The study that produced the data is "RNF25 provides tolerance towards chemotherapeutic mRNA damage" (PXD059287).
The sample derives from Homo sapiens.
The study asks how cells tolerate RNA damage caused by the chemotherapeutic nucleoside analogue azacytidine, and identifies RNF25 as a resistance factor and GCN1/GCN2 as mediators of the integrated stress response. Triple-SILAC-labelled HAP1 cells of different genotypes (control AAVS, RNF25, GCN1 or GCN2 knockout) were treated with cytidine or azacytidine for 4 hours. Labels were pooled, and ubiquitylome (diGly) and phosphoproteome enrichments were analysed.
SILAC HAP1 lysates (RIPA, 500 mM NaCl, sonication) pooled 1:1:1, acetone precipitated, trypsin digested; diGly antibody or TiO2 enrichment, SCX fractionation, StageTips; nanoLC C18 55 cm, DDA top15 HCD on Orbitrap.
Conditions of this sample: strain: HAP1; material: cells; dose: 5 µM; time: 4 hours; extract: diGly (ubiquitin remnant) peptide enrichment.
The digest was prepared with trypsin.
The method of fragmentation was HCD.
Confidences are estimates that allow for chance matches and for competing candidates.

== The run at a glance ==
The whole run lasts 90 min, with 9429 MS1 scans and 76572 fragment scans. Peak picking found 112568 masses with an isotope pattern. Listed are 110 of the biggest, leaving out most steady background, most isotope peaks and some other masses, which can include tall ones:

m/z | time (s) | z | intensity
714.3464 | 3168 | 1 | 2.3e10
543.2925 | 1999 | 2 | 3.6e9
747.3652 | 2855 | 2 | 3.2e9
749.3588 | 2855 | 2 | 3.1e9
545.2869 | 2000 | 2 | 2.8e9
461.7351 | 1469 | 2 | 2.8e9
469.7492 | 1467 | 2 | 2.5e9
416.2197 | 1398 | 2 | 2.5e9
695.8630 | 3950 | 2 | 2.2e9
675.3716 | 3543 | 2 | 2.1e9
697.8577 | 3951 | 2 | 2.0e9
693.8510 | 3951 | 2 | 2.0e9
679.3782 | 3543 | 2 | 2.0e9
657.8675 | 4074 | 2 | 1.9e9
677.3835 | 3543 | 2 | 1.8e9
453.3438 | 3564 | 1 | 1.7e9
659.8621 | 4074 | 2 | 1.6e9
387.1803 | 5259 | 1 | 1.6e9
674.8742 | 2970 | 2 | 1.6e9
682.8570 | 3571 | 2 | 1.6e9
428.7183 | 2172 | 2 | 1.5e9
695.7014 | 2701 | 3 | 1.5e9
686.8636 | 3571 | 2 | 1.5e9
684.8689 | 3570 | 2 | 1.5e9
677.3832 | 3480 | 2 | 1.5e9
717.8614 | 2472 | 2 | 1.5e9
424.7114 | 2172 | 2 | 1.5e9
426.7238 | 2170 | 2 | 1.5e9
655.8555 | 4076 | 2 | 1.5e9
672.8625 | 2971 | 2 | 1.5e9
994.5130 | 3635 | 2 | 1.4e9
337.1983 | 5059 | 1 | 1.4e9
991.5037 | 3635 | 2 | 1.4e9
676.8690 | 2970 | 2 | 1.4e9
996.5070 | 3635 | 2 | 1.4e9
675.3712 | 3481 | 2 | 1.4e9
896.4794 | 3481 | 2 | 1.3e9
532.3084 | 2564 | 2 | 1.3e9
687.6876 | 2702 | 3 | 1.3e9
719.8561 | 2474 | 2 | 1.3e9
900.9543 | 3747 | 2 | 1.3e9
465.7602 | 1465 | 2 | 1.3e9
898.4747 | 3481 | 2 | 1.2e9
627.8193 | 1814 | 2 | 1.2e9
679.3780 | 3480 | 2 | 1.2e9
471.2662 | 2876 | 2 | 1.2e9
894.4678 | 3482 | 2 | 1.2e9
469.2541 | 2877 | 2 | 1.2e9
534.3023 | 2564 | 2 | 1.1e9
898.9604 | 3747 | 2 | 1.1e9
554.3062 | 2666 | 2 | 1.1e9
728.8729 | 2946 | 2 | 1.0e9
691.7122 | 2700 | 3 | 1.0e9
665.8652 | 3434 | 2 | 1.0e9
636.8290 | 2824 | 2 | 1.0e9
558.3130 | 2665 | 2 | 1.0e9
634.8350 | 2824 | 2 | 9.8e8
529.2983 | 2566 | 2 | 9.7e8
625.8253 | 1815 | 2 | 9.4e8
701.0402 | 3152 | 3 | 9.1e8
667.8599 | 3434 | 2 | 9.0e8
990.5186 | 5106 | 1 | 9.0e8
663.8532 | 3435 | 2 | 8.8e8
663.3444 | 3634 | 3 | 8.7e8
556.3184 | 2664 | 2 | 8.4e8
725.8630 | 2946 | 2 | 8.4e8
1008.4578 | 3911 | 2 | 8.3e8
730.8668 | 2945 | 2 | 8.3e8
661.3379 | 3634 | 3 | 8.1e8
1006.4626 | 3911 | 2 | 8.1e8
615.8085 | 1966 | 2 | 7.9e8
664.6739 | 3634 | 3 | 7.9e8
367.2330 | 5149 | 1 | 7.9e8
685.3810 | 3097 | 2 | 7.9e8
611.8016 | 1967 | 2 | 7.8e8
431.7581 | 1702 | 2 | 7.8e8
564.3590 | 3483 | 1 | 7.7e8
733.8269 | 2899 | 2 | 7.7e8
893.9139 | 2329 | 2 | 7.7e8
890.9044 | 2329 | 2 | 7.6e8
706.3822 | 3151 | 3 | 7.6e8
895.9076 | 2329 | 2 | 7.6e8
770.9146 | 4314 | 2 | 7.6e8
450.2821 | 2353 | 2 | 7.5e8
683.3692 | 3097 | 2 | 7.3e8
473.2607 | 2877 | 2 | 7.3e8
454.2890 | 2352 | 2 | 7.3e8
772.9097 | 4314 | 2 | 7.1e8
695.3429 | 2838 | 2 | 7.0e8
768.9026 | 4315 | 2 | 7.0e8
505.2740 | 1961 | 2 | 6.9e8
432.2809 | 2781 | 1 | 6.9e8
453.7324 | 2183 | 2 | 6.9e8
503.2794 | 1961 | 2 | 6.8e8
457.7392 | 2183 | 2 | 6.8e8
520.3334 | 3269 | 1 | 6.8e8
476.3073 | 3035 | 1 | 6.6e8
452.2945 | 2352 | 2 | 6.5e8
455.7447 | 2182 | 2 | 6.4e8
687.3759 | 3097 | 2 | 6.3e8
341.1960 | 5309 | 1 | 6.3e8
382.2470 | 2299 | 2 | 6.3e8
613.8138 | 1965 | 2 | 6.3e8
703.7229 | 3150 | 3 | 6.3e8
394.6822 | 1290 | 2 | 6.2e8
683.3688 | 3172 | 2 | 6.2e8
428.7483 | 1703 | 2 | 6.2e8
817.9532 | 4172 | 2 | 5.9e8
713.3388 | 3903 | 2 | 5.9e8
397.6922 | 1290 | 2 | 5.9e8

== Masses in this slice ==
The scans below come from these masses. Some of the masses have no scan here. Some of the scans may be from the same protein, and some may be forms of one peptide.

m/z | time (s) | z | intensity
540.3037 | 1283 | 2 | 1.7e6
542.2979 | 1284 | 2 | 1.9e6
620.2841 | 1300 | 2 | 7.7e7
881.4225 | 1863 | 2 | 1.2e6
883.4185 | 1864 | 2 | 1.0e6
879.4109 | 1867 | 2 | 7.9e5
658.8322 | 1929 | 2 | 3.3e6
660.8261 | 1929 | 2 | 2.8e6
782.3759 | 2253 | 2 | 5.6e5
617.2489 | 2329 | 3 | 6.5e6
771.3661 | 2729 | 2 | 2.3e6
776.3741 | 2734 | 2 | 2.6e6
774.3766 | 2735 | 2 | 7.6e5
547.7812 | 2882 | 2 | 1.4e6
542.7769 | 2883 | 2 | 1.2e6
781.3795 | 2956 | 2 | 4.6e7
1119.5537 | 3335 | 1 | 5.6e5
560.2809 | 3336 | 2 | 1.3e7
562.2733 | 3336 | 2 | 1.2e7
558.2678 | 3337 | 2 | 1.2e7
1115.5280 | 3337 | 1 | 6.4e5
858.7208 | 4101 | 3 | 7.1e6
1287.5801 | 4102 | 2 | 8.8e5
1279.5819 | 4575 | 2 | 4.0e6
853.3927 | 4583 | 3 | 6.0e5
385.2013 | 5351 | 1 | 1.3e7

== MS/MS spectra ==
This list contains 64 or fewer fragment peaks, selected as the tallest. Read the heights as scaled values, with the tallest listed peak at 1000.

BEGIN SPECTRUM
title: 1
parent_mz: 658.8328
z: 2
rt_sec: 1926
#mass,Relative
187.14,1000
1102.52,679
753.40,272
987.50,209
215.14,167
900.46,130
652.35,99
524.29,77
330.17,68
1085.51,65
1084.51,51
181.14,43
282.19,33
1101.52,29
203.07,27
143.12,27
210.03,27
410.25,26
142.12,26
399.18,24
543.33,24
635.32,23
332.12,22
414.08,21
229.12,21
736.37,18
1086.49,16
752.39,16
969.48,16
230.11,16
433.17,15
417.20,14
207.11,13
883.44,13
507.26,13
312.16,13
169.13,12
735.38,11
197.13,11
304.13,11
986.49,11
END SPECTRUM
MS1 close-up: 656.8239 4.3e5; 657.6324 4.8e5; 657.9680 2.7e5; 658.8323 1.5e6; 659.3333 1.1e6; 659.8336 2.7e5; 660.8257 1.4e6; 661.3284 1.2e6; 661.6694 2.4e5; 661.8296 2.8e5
Fragment ions: 181.14 y1 | 282.19 y2 | 410.25 y3 | 524.29 y4 | 652.35 y5 | 753.40 y6 | 900.46 y7 | 987.50 y8 | 1102.52 y9 | 215.14 b2 | 330.17 b3 | 417.20 b4 | 507.26 y4-NH3 | 635.32 y5-NH3 | 735.38 y6-H2O | 736.37 y6-NH3 | 883.44 y7-NH3 | 969.48 y8-H2O | 1084.51 y9-H2O | 1085.51 y9-NH3 | 197.13 b2-H2O | 312.16 b3-H2O | 399.18 b4-H2O | 187.14 a2 | 203.07 int DS | 229.12 int ID | 230.11 int TQ
Match: TIDSFTQNQTR(+6) [99%]
Source protein: Kinase D-interacting substrate of 220 kDa (KIDINS220, Q9ULH0)

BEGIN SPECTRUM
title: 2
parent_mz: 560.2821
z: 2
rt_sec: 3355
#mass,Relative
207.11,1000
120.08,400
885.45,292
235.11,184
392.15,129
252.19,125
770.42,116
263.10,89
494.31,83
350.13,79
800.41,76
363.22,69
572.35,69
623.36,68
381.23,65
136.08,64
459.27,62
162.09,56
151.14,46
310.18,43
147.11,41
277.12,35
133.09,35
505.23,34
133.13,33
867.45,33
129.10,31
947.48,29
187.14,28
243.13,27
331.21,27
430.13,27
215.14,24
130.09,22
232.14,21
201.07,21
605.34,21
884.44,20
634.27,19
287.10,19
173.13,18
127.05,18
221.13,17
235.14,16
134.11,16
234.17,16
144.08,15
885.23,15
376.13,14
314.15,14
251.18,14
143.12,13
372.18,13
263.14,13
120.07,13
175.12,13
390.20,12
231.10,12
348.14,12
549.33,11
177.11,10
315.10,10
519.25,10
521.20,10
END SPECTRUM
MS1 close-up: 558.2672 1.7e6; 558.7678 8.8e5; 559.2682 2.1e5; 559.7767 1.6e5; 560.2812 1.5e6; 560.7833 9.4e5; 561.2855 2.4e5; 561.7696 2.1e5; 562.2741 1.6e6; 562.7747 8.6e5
Fragment ions: 151.14 y1 | 252.19 y2 | 381.23 y3 | 494.31 y4 | 623.36 y5 | 770.42 y6 | 885.45 y7 | 235.11 b2 | 350.13 b3 | 133.13 y1-H2O | 134.11 y1-NH3 | 234.17 y2-H2O | 363.22 y3-H2O | 605.34 y5-H2O | 867.45 y7-H2O | 207.11 a2 | 215.14 int EI-CO | 231.10 int ET | 243.13 int EI | 263.10 int FD | 277.12 int FE | 372.18 int EIE | 390.20 int FEI | 392.15 int DFE | 505.23 int DFEI | 519.25 int FEIE | 120.08 imm F
Match: SFDFEIETK(+4) [99%]
Source protein: FACT complex subunit SSRP1 (SSRP1, Q08945)

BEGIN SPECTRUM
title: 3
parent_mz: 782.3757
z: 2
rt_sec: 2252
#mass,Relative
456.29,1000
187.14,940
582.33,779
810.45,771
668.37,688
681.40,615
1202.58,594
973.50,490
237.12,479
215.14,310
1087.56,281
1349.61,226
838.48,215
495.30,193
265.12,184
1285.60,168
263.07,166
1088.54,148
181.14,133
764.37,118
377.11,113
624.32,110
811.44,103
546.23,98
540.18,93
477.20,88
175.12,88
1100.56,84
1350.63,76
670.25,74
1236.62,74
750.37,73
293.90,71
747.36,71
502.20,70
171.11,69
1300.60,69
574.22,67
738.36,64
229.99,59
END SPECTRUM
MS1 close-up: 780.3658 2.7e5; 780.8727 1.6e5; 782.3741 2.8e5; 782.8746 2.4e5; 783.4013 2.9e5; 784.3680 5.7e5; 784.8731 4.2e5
Fragment ions: 181.14 y1 | 495.30 y5 | 582.33 y6 | 681.40 y7 | 810.45 y8 | 973.50 y9 | 1087.56 y10 | 1202.58 y11 | 1349.61 y12 | 215.14 b2 | 477.20 b4 | 574.22 b5-NH3 | 187.14 a2 | 750.37 parent-CH4SO++ | 263.07 int M(ox)D | 540.18 int M(ox)DNY
Match: TLM(ox)DNYEVSGGTVR(+6) [99%]
Source protein: Nuclear factor NF-kappa-B p105 subunit (NFKB1, P19838)

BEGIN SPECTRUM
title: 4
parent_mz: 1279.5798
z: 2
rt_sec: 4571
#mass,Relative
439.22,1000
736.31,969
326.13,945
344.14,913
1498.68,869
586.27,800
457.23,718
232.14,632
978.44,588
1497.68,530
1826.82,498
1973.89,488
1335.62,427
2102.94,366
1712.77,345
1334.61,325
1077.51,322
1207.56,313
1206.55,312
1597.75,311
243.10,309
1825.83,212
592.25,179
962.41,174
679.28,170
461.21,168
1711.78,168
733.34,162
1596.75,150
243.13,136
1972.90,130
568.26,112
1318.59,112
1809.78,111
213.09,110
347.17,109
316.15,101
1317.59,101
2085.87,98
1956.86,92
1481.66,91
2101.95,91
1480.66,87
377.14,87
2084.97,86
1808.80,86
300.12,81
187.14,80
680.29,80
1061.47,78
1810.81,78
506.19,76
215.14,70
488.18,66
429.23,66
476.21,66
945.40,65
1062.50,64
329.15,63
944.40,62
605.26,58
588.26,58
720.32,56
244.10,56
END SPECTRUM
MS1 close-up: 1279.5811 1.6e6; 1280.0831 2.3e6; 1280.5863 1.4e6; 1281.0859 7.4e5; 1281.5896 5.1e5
Fragment ions: 232.14 y2 | 347.17 y3 | 461.21 y4 | 592.25 y5 | 679.28 y6 | 736.31 y7 | 978.44 y8 | 1077.51 y9 | 1206.55 y10 | 1334.61 y11 | 1497.68 y12 | 1596.75 y13 | 1711.78 y14 | 243.10 b2 | 344.14 b3 | 457.23 b4 | 586.27 b5 | 733.34 b6 | 962.41 b8 | 1061.47 b9 | 1317.59 y11-NH3 | 1480.66 y12-NH3 | 1808.80 y15-NH3 | 326.13 b3-H2O | 439.22 b4-H2O | 568.26 b5-H2O | 944.40 b8-H2O | 316.15 a3 | 429.23 a4 | 187.14 int TL-CO | 215.14 int TL | 243.13 int LE | 329.15 int NDV | 377.14 int FND | 476.21 int FNDV | 506.19 int EFND | 945.40 b8-H2O isotope | 1207.56 y10 isotope | 1318.59 y11-NH3 isotope | 1335.62 y11 isotope | 1481.66 y12-NH3 isotope | 1498.68 y12 isotope
Match: (ac)-AETLEFNDVYQEVK(gg)GSMNDGR [99%]
Source protein: FACT complex subunit SSRP1 (SSRP1, Q08945)

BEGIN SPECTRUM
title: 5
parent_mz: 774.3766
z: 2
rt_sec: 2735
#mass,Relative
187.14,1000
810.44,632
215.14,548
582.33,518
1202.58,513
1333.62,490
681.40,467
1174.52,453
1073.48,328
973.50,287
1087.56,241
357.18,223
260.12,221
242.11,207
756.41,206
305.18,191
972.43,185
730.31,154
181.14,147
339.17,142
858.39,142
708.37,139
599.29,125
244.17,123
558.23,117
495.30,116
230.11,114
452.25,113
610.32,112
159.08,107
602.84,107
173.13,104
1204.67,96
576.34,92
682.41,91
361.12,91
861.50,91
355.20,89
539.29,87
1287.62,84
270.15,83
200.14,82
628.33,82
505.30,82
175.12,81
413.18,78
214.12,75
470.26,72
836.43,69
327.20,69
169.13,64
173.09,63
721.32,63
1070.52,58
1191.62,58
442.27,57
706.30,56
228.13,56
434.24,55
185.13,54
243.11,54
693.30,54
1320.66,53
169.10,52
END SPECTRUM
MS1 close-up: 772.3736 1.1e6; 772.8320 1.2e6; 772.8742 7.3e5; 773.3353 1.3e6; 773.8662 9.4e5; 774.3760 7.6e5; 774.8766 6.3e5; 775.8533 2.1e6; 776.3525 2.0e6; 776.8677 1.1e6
Relative to scan 3, the neutral mass is about 16.00 Da lighter. Recurring here: scan 3's y1, y5, y6, y7, y8, y9, y10 and y11. Moved by the same mass: that scan's y12 to 1333.62.
Fragment ions: 181.14 y1 | 495.30 y5 | 582.33 y6 | 681.40 y7 | 810.44 y8 | 973.50 y9 | 1087.56 y10 | 1202.58 y11 | 1333.62 y12 | 215.14 b2 | 1070.52 y10-NH3 | 558.23 b5-NH3 | 187.14 a2 | 159.08 int GT | 361.12 int MDN
Match: TLMDNYEVSGGTVR(+6) [99%]
Source protein: Nuclear factor NF-kappa-B p105 subunit (NFKB1, P19838)

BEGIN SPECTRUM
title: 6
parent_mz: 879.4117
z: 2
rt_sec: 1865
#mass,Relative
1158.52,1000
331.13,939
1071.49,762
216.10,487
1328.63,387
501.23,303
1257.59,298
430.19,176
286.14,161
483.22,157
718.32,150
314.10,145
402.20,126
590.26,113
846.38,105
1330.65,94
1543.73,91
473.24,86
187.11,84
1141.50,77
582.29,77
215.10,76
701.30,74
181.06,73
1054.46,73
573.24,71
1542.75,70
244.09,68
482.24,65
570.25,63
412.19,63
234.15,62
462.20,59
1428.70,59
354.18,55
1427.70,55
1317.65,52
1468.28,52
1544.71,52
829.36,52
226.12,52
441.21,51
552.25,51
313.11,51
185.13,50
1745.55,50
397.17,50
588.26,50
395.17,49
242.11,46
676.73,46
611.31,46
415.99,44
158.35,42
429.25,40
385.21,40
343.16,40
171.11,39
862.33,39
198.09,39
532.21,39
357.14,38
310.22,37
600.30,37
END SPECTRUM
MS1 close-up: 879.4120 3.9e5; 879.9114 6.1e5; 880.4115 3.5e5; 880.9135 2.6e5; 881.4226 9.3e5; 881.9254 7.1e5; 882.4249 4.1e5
Fragment ions: 234.15 y2 | 462.20 y3 | 590.26 y4 | 718.32 y5 | 846.38 y6 | 1071.49 y8 | 1158.52 y9 | 1257.59 y10 | 1328.63 y11 | 1427.70 y12 | 216.10 b2 | 331.13 b3 | 430.19 b4 | 501.23 b5 | 600.30 b6 | 573.24 y4-NH3 | 701.30 y5-NH3 | 829.36 y6-NH3 | 1054.46 y8-NH3 | 1141.50 y9-NH3 | 198.09 b2-H2O | 313.11 b3-H2O | 314.10 b3-NH3 | 412.19 b4-H2O | 483.22 b5-H2O | 582.29 b6-H2O | 473.24 a5 | 171.11 int VA | 187.11 int VS | 215.10 int DV | 226.12 int PQ | 244.09 int QD | 286.14 int DVA | 343.16 int QDV | 354.18 int PQQ | 385.21 int DVAV | 441.21 int SPQQ | 482.24 int PQQQ | 1428.70 y12 isotope
Match: SQDVAVSPQQQQC[+125.0477]SK [90%]
Source protein: Enhancer of mRNA-decapping protein 3 (EDC3, Q96F86)

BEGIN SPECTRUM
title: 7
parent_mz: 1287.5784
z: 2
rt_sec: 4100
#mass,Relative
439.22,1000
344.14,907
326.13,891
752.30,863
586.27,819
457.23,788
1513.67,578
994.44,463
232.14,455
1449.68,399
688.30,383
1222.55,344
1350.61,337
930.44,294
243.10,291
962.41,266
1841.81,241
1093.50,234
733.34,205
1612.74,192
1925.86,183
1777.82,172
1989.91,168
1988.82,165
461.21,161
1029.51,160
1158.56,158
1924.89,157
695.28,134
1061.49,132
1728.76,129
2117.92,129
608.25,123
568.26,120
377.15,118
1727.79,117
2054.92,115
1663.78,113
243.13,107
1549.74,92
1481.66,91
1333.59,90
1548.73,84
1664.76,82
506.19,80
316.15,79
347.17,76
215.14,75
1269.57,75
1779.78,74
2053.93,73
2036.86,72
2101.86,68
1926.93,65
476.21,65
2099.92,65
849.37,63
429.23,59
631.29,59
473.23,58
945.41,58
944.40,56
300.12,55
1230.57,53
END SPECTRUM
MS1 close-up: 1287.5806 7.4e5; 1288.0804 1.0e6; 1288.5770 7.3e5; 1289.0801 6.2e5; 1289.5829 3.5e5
Compared with scan 4, the neutral mass is about 16.00 Da heavier. The peaks in common include that scan's b4, b5, b6, b8, b9, y2, y3 and y4. Shifted by that mass: scan 4's y5 to 608.25, y6 to 695.28, y7 to 752.30, y8 to 994.44, y9 to 1093.50.
Fragment ions: 232.14 y2 | 347.17 y3 | 461.21 y4 | 608.25 y5 | 695.28 y6 | 752.30 y7 | 994.44 y8 | 1093.50 y9 | 1222.55 y10 | 1350.61 y11 | 1513.67 y12 | 1612.74 y13 | 1841.81 y15 | 2117.92 y17 | 243.10 b2 | 344.14 b3 | 457.23 b4 | 586.27 b5 | 733.34 b6 | 962.41 b8 | 1061.49 b9 | 1481.66 b12 | 688.30 y7-CH4SO | 930.44 y8-CH4SO | 1029.51 y9-CH4SO | 1333.59 y11-NH3 | 1449.68 y12-CH4SO | 1663.78 y14-CH4SO | 1777.82 y15-CH4SO | 1924.89 y16-CH4SO | 2053.93 y17-CH4SO | 2099.92 y17-H2O | 326.13 b3-H2O | 439.22 b4-H2O | 568.26 b5-H2O | 944.40 b8-H2O | 316.15 a3 | 429.23 a4 | 215.14 int TL | 243.13 int LE | 377.15 int FND | 473.23 int ETLE | 476.21 int FNDV | 506.19 int EFND | 945.41 b8-H2O isotope | 2054.92 y17-CH4SO isotope
Match: (ac)-AETLEFNDVYQEVK(gg)GSM(ox)NDGR [99%]
Source protein: FACT complex subunit SSRP1 (SSRP1, Q08945)

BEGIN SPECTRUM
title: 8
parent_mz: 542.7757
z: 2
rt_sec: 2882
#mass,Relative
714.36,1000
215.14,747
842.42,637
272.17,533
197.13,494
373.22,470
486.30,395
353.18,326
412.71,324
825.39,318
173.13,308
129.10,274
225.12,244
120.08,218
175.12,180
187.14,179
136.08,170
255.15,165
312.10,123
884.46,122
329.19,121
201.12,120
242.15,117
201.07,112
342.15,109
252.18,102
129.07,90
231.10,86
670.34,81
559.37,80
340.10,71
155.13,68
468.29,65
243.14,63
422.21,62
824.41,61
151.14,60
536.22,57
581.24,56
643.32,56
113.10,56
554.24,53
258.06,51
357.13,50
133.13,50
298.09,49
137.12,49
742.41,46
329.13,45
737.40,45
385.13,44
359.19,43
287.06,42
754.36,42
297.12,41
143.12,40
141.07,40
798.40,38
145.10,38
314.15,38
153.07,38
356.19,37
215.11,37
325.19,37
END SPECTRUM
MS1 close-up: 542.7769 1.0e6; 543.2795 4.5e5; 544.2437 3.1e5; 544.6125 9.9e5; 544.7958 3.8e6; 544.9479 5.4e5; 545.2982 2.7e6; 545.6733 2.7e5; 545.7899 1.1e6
Fragment ions: 175.12 y1 | 272.17 y2 | 373.22 y3 | 486.30 y4 | 714.36 y5 | 842.42 y6 | 243.14 b2 | 255.15 y2-NH3 | 356.19 y3-NH3 | 468.29 y4-H2O | 824.41 y6-H2O | 825.39 y6-NH3 | 412.71 y6-H2O++ | 225.12 b2-H2O | 353.18 b3-H2O | 581.24 b4-H2O | 215.14 a2 | 242.15 int LQ | 314.15 int C[+125.0477]L-CO | 342.15 int C[+125.0477]L
Match: ELQC[+125.0477]LTPR [90%]
Source protein: FACT complex subunit SSRP1 (SSRP1, Q08945)

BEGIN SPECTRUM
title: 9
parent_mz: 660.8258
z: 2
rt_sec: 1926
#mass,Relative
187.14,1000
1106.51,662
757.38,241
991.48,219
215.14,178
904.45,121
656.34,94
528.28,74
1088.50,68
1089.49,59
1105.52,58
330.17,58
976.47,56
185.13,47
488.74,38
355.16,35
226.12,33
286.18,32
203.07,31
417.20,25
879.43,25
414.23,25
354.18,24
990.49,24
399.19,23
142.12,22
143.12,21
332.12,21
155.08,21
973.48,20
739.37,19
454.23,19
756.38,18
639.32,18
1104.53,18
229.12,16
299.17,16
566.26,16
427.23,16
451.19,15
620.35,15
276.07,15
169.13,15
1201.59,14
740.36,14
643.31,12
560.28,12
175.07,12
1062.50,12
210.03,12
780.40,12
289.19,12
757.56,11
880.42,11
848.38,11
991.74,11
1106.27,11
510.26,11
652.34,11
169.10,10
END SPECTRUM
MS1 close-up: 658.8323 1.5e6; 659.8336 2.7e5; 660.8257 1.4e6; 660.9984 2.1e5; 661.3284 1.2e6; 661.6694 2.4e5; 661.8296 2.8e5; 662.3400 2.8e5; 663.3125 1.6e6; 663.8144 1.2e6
Relative to scan 1, this peptide measures about 3.99 Da heavier. Shared peaks include scan 1's b2, b3 and b4. Moved by the same mass: that scan's y1 to 185.13, y2 to 286.18, y3 to 414.23, y4 to 528.28, y5 to 656.34.
Fragment ions: 185.13 y1 | 286.18 y2 | 414.23 y3 | 528.28 y4 | 656.34 y5 | 757.38 y6 | 904.45 y7 | 991.48 y8 | 1106.51 y9 | 215.14 b2 | 330.17 b3 | 417.20 b4 | 739.37 y6-H2O | 740.36 y6-NH3 | 973.48 y8-H2O | 1088.50 y9-H2O | 1089.49 y9-NH3 | 1201.59 y10-H2O | 399.19 b4-H2O | 187.14 a2 | 175.07 int DS-CO | 203.07 int DS | 229.12 int ID | 451.19 int DSFT
Match: TIDSFTQNQTR(+10) [99%]
Source protein: Kinase D-interacting substrate of 220 kDa (KIDINS220, Q9ULH0)

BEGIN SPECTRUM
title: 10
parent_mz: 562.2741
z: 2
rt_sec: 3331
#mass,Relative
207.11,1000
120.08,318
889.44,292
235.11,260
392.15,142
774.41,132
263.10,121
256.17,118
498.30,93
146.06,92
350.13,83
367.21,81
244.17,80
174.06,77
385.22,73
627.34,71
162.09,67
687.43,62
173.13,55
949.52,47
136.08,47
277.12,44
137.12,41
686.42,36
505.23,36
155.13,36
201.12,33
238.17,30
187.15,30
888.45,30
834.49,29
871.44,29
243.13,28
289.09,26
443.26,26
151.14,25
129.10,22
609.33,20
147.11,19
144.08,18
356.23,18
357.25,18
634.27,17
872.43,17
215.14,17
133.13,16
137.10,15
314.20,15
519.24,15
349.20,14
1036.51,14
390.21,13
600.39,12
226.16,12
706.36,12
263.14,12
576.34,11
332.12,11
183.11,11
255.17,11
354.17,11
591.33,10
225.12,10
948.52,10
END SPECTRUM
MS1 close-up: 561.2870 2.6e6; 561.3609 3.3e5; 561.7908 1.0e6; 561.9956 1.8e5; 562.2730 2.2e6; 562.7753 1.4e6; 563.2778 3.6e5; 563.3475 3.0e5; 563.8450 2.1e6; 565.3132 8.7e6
Compared with scan 2, this peptide measures about 3.98 Da heavier. The peaks in common include that scan's b2 and b3. Shifted by that mass: scan 2's y1 to 155.13, y2 to 256.17, y3 to 385.22, y4 to 498.30, y5 to 627.34.
Fragment ions: 155.13 y1 | 256.17 y2 | 385.22 y3 | 498.30 y4 | 627.34 y5 | 774.41 y6 | 889.44 y7 | 1036.51 y8 | 235.11 b2 | 350.13 b3 | 137.12 y1-H2O | 238.17 y2-H2O | 367.21 y3-H2O | 609.33 y5-H2O | 871.44 y7-H2O | 332.12 b3-H2O | 207.11 a2 | 215.14 int EI-CO | 225.12 int EI-H2O | 243.13 int EI | 263.10 int FD | 277.12 int FE | 390.21 int FEI | 392.15 int DFE | 505.23 int DFEI | 519.24 int FEIE | 120.08 imm F
Match: SFDFEIETK(+8) [99%]
Source protein: FACT complex subunit SSRP1 (SSRP1, Q08945)

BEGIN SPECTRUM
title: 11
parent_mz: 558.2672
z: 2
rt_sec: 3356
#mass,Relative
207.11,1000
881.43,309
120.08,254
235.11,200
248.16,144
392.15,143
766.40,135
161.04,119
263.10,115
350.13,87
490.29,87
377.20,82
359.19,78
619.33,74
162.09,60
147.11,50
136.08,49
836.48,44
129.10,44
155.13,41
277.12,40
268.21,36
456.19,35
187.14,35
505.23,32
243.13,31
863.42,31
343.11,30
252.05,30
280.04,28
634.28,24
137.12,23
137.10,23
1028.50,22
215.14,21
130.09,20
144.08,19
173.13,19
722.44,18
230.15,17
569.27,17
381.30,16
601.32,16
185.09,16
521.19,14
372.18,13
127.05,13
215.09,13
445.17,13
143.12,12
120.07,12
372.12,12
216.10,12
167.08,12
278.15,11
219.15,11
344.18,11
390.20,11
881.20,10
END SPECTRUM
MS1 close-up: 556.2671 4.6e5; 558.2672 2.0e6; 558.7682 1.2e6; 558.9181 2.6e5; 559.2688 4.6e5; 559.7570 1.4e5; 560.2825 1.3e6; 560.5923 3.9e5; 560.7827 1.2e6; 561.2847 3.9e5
Relative to scan 2, this peptide measures about 4.03 Da lighter. Recurring here: scan 2's b2 and b3. Moved by the same mass: that scan's y1 to 147.11, y2 to 248.16, y3 to 377.20, y4 to 490.29, y5 to 619.33.
Fragment ions: 147.11 y1 | 248.16 y2 | 377.20 y3 | 490.29 y4 | 619.33 y5 | 766.40 y6 | 881.43 y7 | 1028.50 y8 | 235.11 b2 | 350.13 b3 | 129.10 y1-H2O | 130.09 y1-NH3 | 230.15 y2-H2O | 359.19 y3-H2O | 601.32 y5-H2O | 863.42 y7-H2O | 207.11 a2 | 215.14 int EI-CO | 243.13 int EI | 263.10 int FD | 277.12 int FE | 344.18 int IET | 390.20 int FEI | 392.15 int DFE | 505.23 int DFEI | 120.08 imm F
Match: SFDFEIETK [99%]
Source protein: FACT complex subunit SSRP1 (SSRP1, Q08945)

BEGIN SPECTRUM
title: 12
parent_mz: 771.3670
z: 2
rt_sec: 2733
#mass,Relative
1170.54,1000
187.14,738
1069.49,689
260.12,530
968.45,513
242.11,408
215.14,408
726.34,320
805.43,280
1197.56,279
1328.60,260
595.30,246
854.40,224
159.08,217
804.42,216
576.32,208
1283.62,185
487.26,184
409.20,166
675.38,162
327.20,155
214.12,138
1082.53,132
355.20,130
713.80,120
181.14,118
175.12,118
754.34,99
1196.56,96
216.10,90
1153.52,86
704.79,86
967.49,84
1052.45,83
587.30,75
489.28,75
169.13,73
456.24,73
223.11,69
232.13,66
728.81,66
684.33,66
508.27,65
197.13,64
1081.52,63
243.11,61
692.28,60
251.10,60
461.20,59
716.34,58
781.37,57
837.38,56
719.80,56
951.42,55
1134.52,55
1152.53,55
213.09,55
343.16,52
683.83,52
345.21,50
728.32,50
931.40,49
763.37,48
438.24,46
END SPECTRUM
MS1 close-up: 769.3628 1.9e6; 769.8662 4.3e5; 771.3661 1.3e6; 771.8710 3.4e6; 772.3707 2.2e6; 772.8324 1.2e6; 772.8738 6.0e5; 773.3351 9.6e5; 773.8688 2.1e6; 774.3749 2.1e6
Relative to scan 5, this peptide measures about 6.02 Da lighter. Recurring here: that scan's b2. Shifted by that mass: scan 5's y1 to 175.12, y5 to 489.28, y6 to 576.32, y7 to 675.38, y8 to 804.42.
Fragment ions: 175.12 y1 | 489.28 y5 | 576.32 y6 | 675.38 y7 | 804.42 y8 | 967.49 y9 | 1081.52 y10 | 1196.56 y11 | 215.14 b2 | 461.20 b4 | 197.13 b2-H2O | 187.14 a2 | 216.10 int GGT
Match: TLMDNYEVSGGTVR [99%]
Source protein: Nuclear factor NF-kappa-B p105 subunit (NFKB1, P19838)

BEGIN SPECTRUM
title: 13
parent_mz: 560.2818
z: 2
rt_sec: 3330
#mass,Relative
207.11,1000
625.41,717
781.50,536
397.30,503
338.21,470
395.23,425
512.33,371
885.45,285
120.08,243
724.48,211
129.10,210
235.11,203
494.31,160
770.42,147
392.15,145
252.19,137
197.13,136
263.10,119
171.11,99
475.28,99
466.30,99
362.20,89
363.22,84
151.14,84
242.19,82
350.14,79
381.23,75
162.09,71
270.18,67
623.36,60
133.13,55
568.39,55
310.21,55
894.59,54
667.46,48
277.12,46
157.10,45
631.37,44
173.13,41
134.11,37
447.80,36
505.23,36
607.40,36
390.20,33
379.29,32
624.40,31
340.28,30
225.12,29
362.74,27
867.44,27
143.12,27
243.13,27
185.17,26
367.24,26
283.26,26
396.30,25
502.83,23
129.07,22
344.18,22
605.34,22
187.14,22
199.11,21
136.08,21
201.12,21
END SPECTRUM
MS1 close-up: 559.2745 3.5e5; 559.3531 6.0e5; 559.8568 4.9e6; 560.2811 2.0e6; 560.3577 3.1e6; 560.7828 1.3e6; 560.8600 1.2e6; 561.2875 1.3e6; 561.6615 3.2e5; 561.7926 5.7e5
Same precursor as scan 2 and at about the same time. Recurring here: that scan's b3, y1, y2, y3, y4, y5, y6 and y7.
Fragment ions: 151.14 y1 | 252.19 y2 | 381.23 y3 | 494.31 y4 | 623.36 y5 | 770.42 y6 | 885.45 y7 | 235.11 b2 | 350.14 b3 | 133.13 y1-H2O | 134.11 y1-NH3 | 363.22 y3-H2O | 605.34 y5-H2O | 867.44 y7-H2O | 207.11 a2 | 344.18 int IET | 392.15 int DFE | 505.23 int DFEI | 120.08 imm F
Match: SFDFEIETK(+4) [99%]
Source protein: FACT complex subunit SSRP1 (SSRP1, Q08945)

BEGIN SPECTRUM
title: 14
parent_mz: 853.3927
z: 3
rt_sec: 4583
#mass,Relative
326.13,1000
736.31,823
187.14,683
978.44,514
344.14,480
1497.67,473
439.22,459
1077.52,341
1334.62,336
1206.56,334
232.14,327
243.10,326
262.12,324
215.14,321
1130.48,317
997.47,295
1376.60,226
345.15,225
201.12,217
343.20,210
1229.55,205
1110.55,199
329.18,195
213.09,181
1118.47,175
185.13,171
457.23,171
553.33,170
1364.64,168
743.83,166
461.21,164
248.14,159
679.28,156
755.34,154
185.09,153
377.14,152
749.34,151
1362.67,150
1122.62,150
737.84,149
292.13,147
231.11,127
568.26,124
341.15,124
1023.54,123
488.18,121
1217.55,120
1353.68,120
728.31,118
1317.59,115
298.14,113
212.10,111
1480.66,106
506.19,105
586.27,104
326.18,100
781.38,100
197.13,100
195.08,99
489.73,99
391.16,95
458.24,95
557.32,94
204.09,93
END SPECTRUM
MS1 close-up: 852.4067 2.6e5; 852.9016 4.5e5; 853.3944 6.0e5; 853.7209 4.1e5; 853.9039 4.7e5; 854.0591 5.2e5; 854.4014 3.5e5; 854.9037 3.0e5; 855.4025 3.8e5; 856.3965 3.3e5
Same neutral mass as scan 4, at another charge and at about the same time. The peaks in common include that scan's y4, y6, y7, y8, y9, y10, y11 and y12.
Fragment ions: 232.14 y2 | 461.21 y4 | 679.28 y6 | 736.31 y7 | 978.44 y8 | 489.73 y8++ | 1077.52 y9 | 1206.56 y10 | 1334.62 y11 | 1497.67 y12 | 749.34 y12++ | 243.10 b2 | 344.14 b3 | 457.23 b4 | 586.27 b5 | 1317.59 y11-NH3 | 1480.66 y12-NH3 | 326.13 b3-H2O | 439.22 b4-H2O | 568.26 b5-H2O | 187.14 int TL-CO | 197.13 int TL-H2O | 215.14 int TL | 262.12 int FN | 292.13 int YQ | 377.14 int FND | 506.19 int EFND
Match: (ac)-AETLEFNDVYQEVK(gg)GSMNDGR [99%]
Source protein: FACT complex subunit SSRP1 (SSRP1, Q08945)

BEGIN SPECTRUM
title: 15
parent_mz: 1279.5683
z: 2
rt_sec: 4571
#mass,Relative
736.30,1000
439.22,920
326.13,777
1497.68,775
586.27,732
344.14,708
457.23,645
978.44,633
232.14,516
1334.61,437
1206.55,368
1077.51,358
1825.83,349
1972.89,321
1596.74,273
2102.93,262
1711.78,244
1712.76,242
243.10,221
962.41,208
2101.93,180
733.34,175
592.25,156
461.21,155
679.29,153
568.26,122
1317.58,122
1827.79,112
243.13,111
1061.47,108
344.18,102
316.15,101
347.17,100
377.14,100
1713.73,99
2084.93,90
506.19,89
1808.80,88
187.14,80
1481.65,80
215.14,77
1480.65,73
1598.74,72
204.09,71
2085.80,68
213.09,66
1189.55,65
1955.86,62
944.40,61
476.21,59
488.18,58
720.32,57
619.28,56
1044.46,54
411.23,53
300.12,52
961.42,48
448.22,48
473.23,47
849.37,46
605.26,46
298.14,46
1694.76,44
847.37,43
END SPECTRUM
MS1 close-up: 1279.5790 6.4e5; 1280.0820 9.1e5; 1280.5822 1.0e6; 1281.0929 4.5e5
The same precursor as scan 4 and at about the same time. Recurring here: that scan's y7, y8, y9, y10, y11, y12, y13 and y14.
Fragment ions: 232.14 y2 | 347.17 y3 | 461.21 y4 | 592.25 y5 | 679.29 y6 | 736.30 y7 | 978.44 y8 | 1077.51 y9 | 1206.55 y10 | 1334.61 y11 | 1497.68 y12 | 1596.74 y13 | 1711.78 y14 | 1825.83 y15 | 1972.89 y16 | 2101.93 y17 | 243.10 b2 | 344.14 b3 | 457.23 b4 | 586.27 b5 | 733.34 b6 | 962.41 b8 | 1061.47 b9 | 1481.65 b12 | 961.42 y8-NH3 | 1317.58 y11-NH3 | 1480.65 y12-NH3 | 1694.76 y14-NH3 | 1808.80 y15-NH3 | 1955.86 y16-NH3 | 326.13 b3-H2O | 439.22 b4-H2O | 568.26 b5-H2O | 944.40 b8-H2O | 1044.46 b9-NH3 | 316.15 a3 | 187.14 int TL-CO | 215.14 int TL | 243.13 int LE | 344.18 int ETL | 377.14 int FND | 473.23 int ETLE | 476.21 int FNDV | 506.19 int EFND | 2102.93 y17 isotope
Match: (ac)-AETLEFNDVYQEVK(gg)GSMNDGR [90%]
Source protein: FACT complex subunit SSRP1 (SSRP1, Q08945)

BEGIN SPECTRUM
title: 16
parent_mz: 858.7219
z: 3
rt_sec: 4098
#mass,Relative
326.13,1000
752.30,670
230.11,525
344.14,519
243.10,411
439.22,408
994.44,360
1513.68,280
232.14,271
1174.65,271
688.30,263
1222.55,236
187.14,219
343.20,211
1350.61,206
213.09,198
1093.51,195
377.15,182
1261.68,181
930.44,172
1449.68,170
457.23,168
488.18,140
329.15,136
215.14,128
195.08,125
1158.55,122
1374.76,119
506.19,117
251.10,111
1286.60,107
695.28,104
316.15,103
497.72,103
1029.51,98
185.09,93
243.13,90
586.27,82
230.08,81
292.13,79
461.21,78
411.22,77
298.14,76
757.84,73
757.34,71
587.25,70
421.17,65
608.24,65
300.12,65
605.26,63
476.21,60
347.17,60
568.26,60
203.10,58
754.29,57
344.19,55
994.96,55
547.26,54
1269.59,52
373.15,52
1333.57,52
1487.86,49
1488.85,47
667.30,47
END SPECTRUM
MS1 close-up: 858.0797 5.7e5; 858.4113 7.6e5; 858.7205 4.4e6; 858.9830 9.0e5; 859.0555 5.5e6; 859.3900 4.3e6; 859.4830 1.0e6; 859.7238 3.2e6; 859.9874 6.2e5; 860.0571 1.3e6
The same neutral mass as scan 7, at another charge and at about the same time. Recurring here: scan 7's y5, y6, y7, y8, y9, y10, y11 and y12.
Fragment ions: 232.14 y2 | 347.17 y3 | 461.21 y4 | 608.24 y5 | 695.28 y6 | 752.30 y7 | 994.44 y8 | 497.72 y8++ | 1093.51 y9 | 547.26 y9++ | 1222.55 y10 | 1350.61 y11 | 1513.68 y12 | 757.34 y12++ | 243.10 b2 | 344.14 b3 | 457.23 b4 | 586.27 b5 | 688.30 y7-CH4SO | 930.44 y8-CH4SO | 1029.51 y9-CH4SO | 1158.55 y10-CH4SO | 1286.60 y11-CH4SO | 1333.57 y11-NH3 | 1449.68 y12-CH4SO | 326.13 b3-H2O | 439.22 b4-H2O | 568.26 b5-H2O | 316.15 a3 | 187.14 int TL-CO | 215.14 int TL | 230.08 int ND | 243.13 int LE | 292.13 int YQ | 329.15 int NDV | 377.15 int FND | 476.21 int FNDV | 506.19 int EFND | 757.84 y12++ isotope
Match: (ac)-AETLEFNDVYQEVK(gg)GSM(ox)NDGR [99%]
Source protein: FACT complex subunit SSRP1 (SSRP1, Q08945)
Another precursor seems to contribute: TQILSPNTQDVLIFK (2+, m/z 858.98): 230.11 b2 | 343.20 b3 | 1174.65 y10 | 1261.68 y11 | 1374.76 y12

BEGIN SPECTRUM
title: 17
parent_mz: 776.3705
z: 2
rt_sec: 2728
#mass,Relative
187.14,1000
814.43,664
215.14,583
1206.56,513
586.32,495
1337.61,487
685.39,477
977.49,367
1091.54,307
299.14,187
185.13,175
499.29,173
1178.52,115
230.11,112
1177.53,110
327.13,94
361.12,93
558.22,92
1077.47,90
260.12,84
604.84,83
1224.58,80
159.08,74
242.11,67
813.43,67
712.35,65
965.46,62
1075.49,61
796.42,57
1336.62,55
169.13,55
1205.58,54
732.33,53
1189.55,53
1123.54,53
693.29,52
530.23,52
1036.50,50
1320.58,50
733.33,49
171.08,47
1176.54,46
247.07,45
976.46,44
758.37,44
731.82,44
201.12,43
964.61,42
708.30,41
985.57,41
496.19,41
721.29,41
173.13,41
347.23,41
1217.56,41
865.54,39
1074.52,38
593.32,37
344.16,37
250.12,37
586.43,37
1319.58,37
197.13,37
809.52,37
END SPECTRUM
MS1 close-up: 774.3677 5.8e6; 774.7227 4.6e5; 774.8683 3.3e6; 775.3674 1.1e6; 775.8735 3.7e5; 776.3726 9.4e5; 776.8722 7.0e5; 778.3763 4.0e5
Against scan 12, the neutral mass is about 10.01 Da heavier. The peaks in common include scan 12's b2. Shifted by that mass: scan 12's y1 to 185.13, y5 to 499.29, y6 to 586.32, y7 to 685.39, y8 to 814.43.
Fragment ions: 185.13 y1 | 499.29 y5 | 586.32 y6 | 685.39 y7 | 814.43 y8 | 977.49 y9 | 1091.54 y10 | 1206.56 y11 | 1337.61 y12 | 215.14 b2 | 796.42 y8-H2O | 1319.58 y12-H2O | 1320.58 y12-NH3 | 197.13 b2-H2O | 721.29 b6-NH3 | 187.14 a2 | 159.08 int GT | 173.13 int TV-CO | 201.12 int TV | 247.07 int MD | 361.12 int MDN
Match: TLMDNYEVSGGTVR(+10) [99%]
Source protein: Nuclear factor NF-kappa-B p105 subunit (NFKB1, P19838)

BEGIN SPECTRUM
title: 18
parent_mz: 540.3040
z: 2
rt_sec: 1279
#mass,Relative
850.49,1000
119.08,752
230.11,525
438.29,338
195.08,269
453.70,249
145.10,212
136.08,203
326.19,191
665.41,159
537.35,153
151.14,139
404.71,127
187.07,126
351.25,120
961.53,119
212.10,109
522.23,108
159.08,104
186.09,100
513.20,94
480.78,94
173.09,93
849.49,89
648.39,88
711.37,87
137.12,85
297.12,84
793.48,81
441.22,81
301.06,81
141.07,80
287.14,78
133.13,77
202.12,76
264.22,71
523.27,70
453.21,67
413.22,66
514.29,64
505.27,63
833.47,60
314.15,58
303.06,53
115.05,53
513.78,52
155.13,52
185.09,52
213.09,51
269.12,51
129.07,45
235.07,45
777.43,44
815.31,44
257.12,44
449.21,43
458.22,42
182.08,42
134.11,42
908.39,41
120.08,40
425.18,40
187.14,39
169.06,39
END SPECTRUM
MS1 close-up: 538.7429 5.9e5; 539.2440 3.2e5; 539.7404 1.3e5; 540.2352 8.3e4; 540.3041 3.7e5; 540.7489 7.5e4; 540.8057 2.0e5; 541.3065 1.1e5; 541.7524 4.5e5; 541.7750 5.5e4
Fragment ions: 151.14 y1 | 264.22 y2 | 351.25 y3 | 438.29 y4 | 537.35 y5 | 665.41 y6 | 793.48 y7 | 850.49 y8 | 230.11 b2 | 287.14 b3 | 133.13 y1-H2O | 134.11 y1-NH3 | 648.39 y6-NH3 | 833.47 y8-NH3 | 961.53 y9-NH3 | 480.78 y9-H2O++ | 212.10 b2-H2O | 213.09 b2-NH3 | 269.12 b3-H2O | 202.12 a2 | 186.09 int QG | 257.12 int QQ | 314.15 int QGQ
Match: TQGQQVSSLK(+4) [99%]
Source protein: Enhancer of mRNA-decapping protein 3 (EDC3, Q96F86)

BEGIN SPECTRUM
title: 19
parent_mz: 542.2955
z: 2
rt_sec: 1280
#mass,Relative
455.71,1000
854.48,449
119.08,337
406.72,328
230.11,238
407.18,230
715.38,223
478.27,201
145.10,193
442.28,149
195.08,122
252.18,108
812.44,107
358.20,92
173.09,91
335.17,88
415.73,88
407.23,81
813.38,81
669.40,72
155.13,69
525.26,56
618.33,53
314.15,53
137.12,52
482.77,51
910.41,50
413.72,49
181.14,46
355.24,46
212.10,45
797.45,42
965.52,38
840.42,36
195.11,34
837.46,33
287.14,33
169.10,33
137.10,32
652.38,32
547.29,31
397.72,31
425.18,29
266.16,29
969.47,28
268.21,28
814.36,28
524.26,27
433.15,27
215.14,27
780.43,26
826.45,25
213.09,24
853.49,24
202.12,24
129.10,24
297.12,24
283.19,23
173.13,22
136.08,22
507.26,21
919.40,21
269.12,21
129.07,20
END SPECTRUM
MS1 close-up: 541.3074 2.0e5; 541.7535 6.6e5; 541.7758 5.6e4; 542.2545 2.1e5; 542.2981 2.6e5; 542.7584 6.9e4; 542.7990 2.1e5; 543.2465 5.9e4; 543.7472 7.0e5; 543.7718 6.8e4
Compared with scan 18, the neutral mass is about 3.98 Da heavier. The peaks in common include scan 18's b2 and b3. Shifted by that mass: that scan's y1 to 155.13, y2 to 268.21, y3 to 355.24, y4 to 442.28, y6 to 669.40.
Fragment ions: 155.13 y1 | 268.21 y2 | 355.24 y3 | 442.28 y4 | 669.40 y6 | 854.48 y8 | 230.11 b2 | 287.14 b3 | 137.12 y1-H2O | 652.38 y6-NH3 | 780.43 y7-NH3 | 837.46 y8-NH3 | 965.52 y9-NH3 | 482.77 y9-H2O++ | 212.10 b2-H2O | 213.09 b2-NH3 | 269.12 b3-H2O | 202.12 a2 | 314.15 int QGQ
Match: TQGQQVSSLK(+8) [99%]
Source protein: Enhancer of mRNA-decapping protein 3 (EDC3, Q96F86)

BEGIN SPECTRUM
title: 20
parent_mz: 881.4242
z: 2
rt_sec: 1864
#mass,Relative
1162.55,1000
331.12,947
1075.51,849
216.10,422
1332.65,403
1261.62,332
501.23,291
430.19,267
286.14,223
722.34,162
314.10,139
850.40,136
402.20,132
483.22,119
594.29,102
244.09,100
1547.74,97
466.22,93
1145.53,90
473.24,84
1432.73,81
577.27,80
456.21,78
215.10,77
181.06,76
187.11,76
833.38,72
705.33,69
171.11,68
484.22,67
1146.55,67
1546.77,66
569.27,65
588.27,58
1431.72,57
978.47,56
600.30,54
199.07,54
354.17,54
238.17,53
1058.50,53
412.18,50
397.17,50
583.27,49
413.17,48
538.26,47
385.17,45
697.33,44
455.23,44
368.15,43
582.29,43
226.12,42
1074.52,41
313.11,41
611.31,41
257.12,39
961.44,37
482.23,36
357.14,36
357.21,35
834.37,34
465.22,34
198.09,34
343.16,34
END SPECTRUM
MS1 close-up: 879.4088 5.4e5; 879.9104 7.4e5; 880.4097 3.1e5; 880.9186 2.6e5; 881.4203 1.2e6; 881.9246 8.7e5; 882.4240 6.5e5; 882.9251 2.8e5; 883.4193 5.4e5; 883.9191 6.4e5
Against scan 6, this peptide measures about 4.03 Da heavier. Shared peaks include that scan's b2, b3, b4, b5 and b6. Shifted by that mass: that scan's y2 to 238.17, y4 to 594.29, y5 to 722.34, y6 to 850.40, y8 to 1075.51.
Fragment ions: 238.17 y2 | 594.29 y4 | 722.34 y5 | 850.40 y6 | 978.47 y7 | 1075.51 y8 | 538.26 y8++ | 1162.55 y9 | 1261.62 y10 | 1332.65 y11 | 1431.72 y12 | 216.10 b2 | 331.12 b3 | 430.19 b4 | 501.23 b5 | 600.30 b6 | 577.27 y4-NH3 | 705.33 y5-NH3 | 833.38 y6-NH3 | 961.44 y7-NH3 | 1058.50 y8-NH3 | 1145.53 y9-NH3 | 198.09 b2-H2O | 199.07 b2-NH3 | 313.11 b3-H2O | 314.10 b3-NH3 | 412.18 b4-H2O | 413.17 b4-NH3 | 483.22 b5-H2O | 582.29 b6-H2O | 583.27 b6-NH3 | 402.20 a4 | 473.24 a5 | 171.11 int VA | 187.11 int VS | 215.10 int DV | 226.12 int PQ | 244.09 int QD | 286.14 int DVA | 343.16 int QDV | 354.17 int PQQ | 357.21 int VAVS | 482.23 int PQQQ | 1432.73 y12 isotope
Match: SQDVAVSPQQQQC[+125.0477]SK[+4.0251] [90%]
Source protein: Enhancer of mRNA-decapping protein 3 (EDC3, Q96F86)

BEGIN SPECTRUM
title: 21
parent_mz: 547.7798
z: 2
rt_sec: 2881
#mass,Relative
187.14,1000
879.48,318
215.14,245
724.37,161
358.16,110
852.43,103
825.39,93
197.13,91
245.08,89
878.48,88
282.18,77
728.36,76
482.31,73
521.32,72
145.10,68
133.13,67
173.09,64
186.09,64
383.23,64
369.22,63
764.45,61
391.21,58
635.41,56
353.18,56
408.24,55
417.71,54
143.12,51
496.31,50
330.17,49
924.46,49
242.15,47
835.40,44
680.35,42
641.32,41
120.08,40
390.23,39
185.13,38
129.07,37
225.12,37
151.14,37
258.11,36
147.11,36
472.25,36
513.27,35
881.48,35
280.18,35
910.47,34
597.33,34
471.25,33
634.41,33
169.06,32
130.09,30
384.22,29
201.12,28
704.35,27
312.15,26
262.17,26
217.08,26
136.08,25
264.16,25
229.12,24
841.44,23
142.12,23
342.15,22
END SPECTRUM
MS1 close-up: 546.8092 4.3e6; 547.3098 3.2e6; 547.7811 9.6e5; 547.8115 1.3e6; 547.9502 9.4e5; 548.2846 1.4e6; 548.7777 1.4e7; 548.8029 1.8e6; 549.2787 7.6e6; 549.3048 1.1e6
Against scan 8, the neutral mass is about 10.01 Da heavier. Shifted by that mass: scan 8's y1 to 185.13, y2 to 282.18, y3 to 383.23, y4 to 496.31, y5 to 724.37.
Fragment ions: 185.13 y1 | 282.18 y2 | 383.23 y3 | 496.31 y4 | 724.37 y5 | 852.43 y6 | 835.40 y6-NH3 | 417.71 y6-H2O++ | 225.12 b2-H2O | 353.18 b3-H2O | 215.14 a2
Match: ELQC[+125.0477]LTPR[+10.0083] [90%]
Source protein: FACT complex subunit SSRP1 (SSRP1, Q08945)

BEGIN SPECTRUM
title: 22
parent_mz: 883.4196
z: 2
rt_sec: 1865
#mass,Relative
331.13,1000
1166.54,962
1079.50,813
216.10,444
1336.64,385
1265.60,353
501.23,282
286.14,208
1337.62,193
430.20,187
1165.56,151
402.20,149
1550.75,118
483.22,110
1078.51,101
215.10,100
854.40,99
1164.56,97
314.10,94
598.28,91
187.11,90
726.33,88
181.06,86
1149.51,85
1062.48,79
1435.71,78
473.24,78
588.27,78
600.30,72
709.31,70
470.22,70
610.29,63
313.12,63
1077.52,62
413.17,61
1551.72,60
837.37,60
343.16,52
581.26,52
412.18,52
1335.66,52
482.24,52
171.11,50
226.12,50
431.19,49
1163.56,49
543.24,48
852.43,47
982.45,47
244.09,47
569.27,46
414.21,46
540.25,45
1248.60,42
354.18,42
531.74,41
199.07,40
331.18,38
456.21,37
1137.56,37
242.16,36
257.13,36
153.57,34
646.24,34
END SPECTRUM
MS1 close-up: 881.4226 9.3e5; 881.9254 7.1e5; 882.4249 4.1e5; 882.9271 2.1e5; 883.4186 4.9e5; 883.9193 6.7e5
Relative to scan 6, this peptide measures about 8.02 Da heavier. The peaks in common include that scan's b2, b3, b4, b5 and b6. Shifted by that mass: scan 6's y2 to 242.16, y3 to 470.22, y4 to 598.28, y5 to 726.33, y6 to 854.40.
Fragment ions: 242.16 y2 | 470.22 y3 | 598.28 y4 | 726.33 y5 | 854.40 y6 | 982.45 y7 | 1079.50 y8 | 540.25 y8++ | 1166.54 y9 | 1265.60 y10 | 1336.64 y11 | 1435.71 y12 | 1550.75 y13 | 216.10 b2 | 331.13 b3 | 430.20 b4 | 501.23 b5 | 600.30 b6 | 709.31 y5-NH3 | 837.37 y6-NH3 | 1062.48 y8-NH3 | 531.74 y8-NH3++ | 1149.51 y9-NH3 | 1248.60 y10-NH3 | 199.07 b2-NH3 | 313.12 b3-H2O | 314.10 b3-NH3 | 412.18 b4-H2O | 413.17 b4-NH3 | 483.22 b5-H2O | 402.20 a4 | 473.24 a5 | 171.11 int VA | 187.11 int VS | 215.10 int DV | 226.12 int PQ | 244.09 int QD | 257.13 int QQ | 286.14 int DVA | 343.16 int QDV | 354.18 int PQQ | 482.24 int PQQQ | 610.29 int PQQQQ
Match: SQDVAVSPQQQQC[+125.0477]SK[+8.0142] [90%]
Source protein: Enhancer of mRNA-decapping protein 3 (EDC3, Q96F86)

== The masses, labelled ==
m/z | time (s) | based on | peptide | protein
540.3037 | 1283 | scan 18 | TQGQQVSSLK(+4) | EDC3
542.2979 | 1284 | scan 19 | TQGQQVSSLK(+8) | EDC3
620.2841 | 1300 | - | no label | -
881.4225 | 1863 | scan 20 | SQDVAVSPQQQQC[+125.0477]SK[+4.0251] | EDC3
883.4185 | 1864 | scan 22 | SQDVAVSPQQQQC[+125.0477]SK[+8.0142] | EDC3
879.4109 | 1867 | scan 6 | SQDVAVSPQQQQC[+125.0477]SK | EDC3
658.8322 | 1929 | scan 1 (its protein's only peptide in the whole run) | TIDSFTQNQTR(+6) | KIDINS220 (rests on one peptide)
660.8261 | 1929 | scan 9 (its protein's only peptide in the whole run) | TIDSFTQNQTR(+10) | KIDINS220 (rests on one peptide)
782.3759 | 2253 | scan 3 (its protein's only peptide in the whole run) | TLM(ox)DNYEVSGGTVR(+6) | NFKB1 (rests on one peptide)
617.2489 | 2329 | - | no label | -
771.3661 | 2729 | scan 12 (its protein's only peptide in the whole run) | TLMDNYEVSGGTVR | NFKB1 (rests on one peptide)
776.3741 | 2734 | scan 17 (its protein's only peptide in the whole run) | TLMDNYEVSGGTVR(+10) | NFKB1 (rests on one peptide)
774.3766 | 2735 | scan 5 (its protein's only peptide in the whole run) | TLMDNYEVSGGTVR(+6) | NFKB1 (rests on one peptide)
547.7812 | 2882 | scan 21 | ELQC[+125.0477]LTPR[+10.0083] | SSRP1
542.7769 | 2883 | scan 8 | ELQC[+125.0477]LTPR | SSRP1
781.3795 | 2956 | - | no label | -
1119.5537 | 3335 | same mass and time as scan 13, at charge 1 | SFDFEIETK(+4) | SSRP1
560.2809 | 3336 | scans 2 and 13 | SFDFEIETK(+4) | SSRP1
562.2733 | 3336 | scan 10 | SFDFEIETK(+8) | SSRP1
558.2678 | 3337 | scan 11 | SFDFEIETK | SSRP1
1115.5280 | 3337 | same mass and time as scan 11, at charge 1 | SFDFEIETK | SSRP1
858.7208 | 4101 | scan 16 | (ac)-AETLEFNDVYQEVK(gg)GSM(ox)NDGR | SSRP1
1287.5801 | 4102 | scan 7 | (ac)-AETLEFNDVYQEVK(gg)GSM(ox)NDGR | SSRP1
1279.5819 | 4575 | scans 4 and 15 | (ac)-AETLEFNDVYQEVK(gg)GSMNDGR | SSRP1
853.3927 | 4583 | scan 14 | (ac)-AETLEFNDVYQEVK(gg)GSMNDGR | SSRP1
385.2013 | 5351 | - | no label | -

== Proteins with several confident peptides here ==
- Scans 2, 4, 7, 8, 10, 11, 13, 14, 15, 16 and 21: 3 peptides of FACT complex subunit SSRP1 (SSRP1, Q08945). These scans cover residues 2-22, 204-211 and 388-396 of its 709 residues.
- Scans 6, 18, 19, 20 and 22: 2 peptides of Enhancer of mRNA-decapping protein 3 (EDC3, Q96F86). These scans cover residues 125-139 and 388-397 of its 508 residues.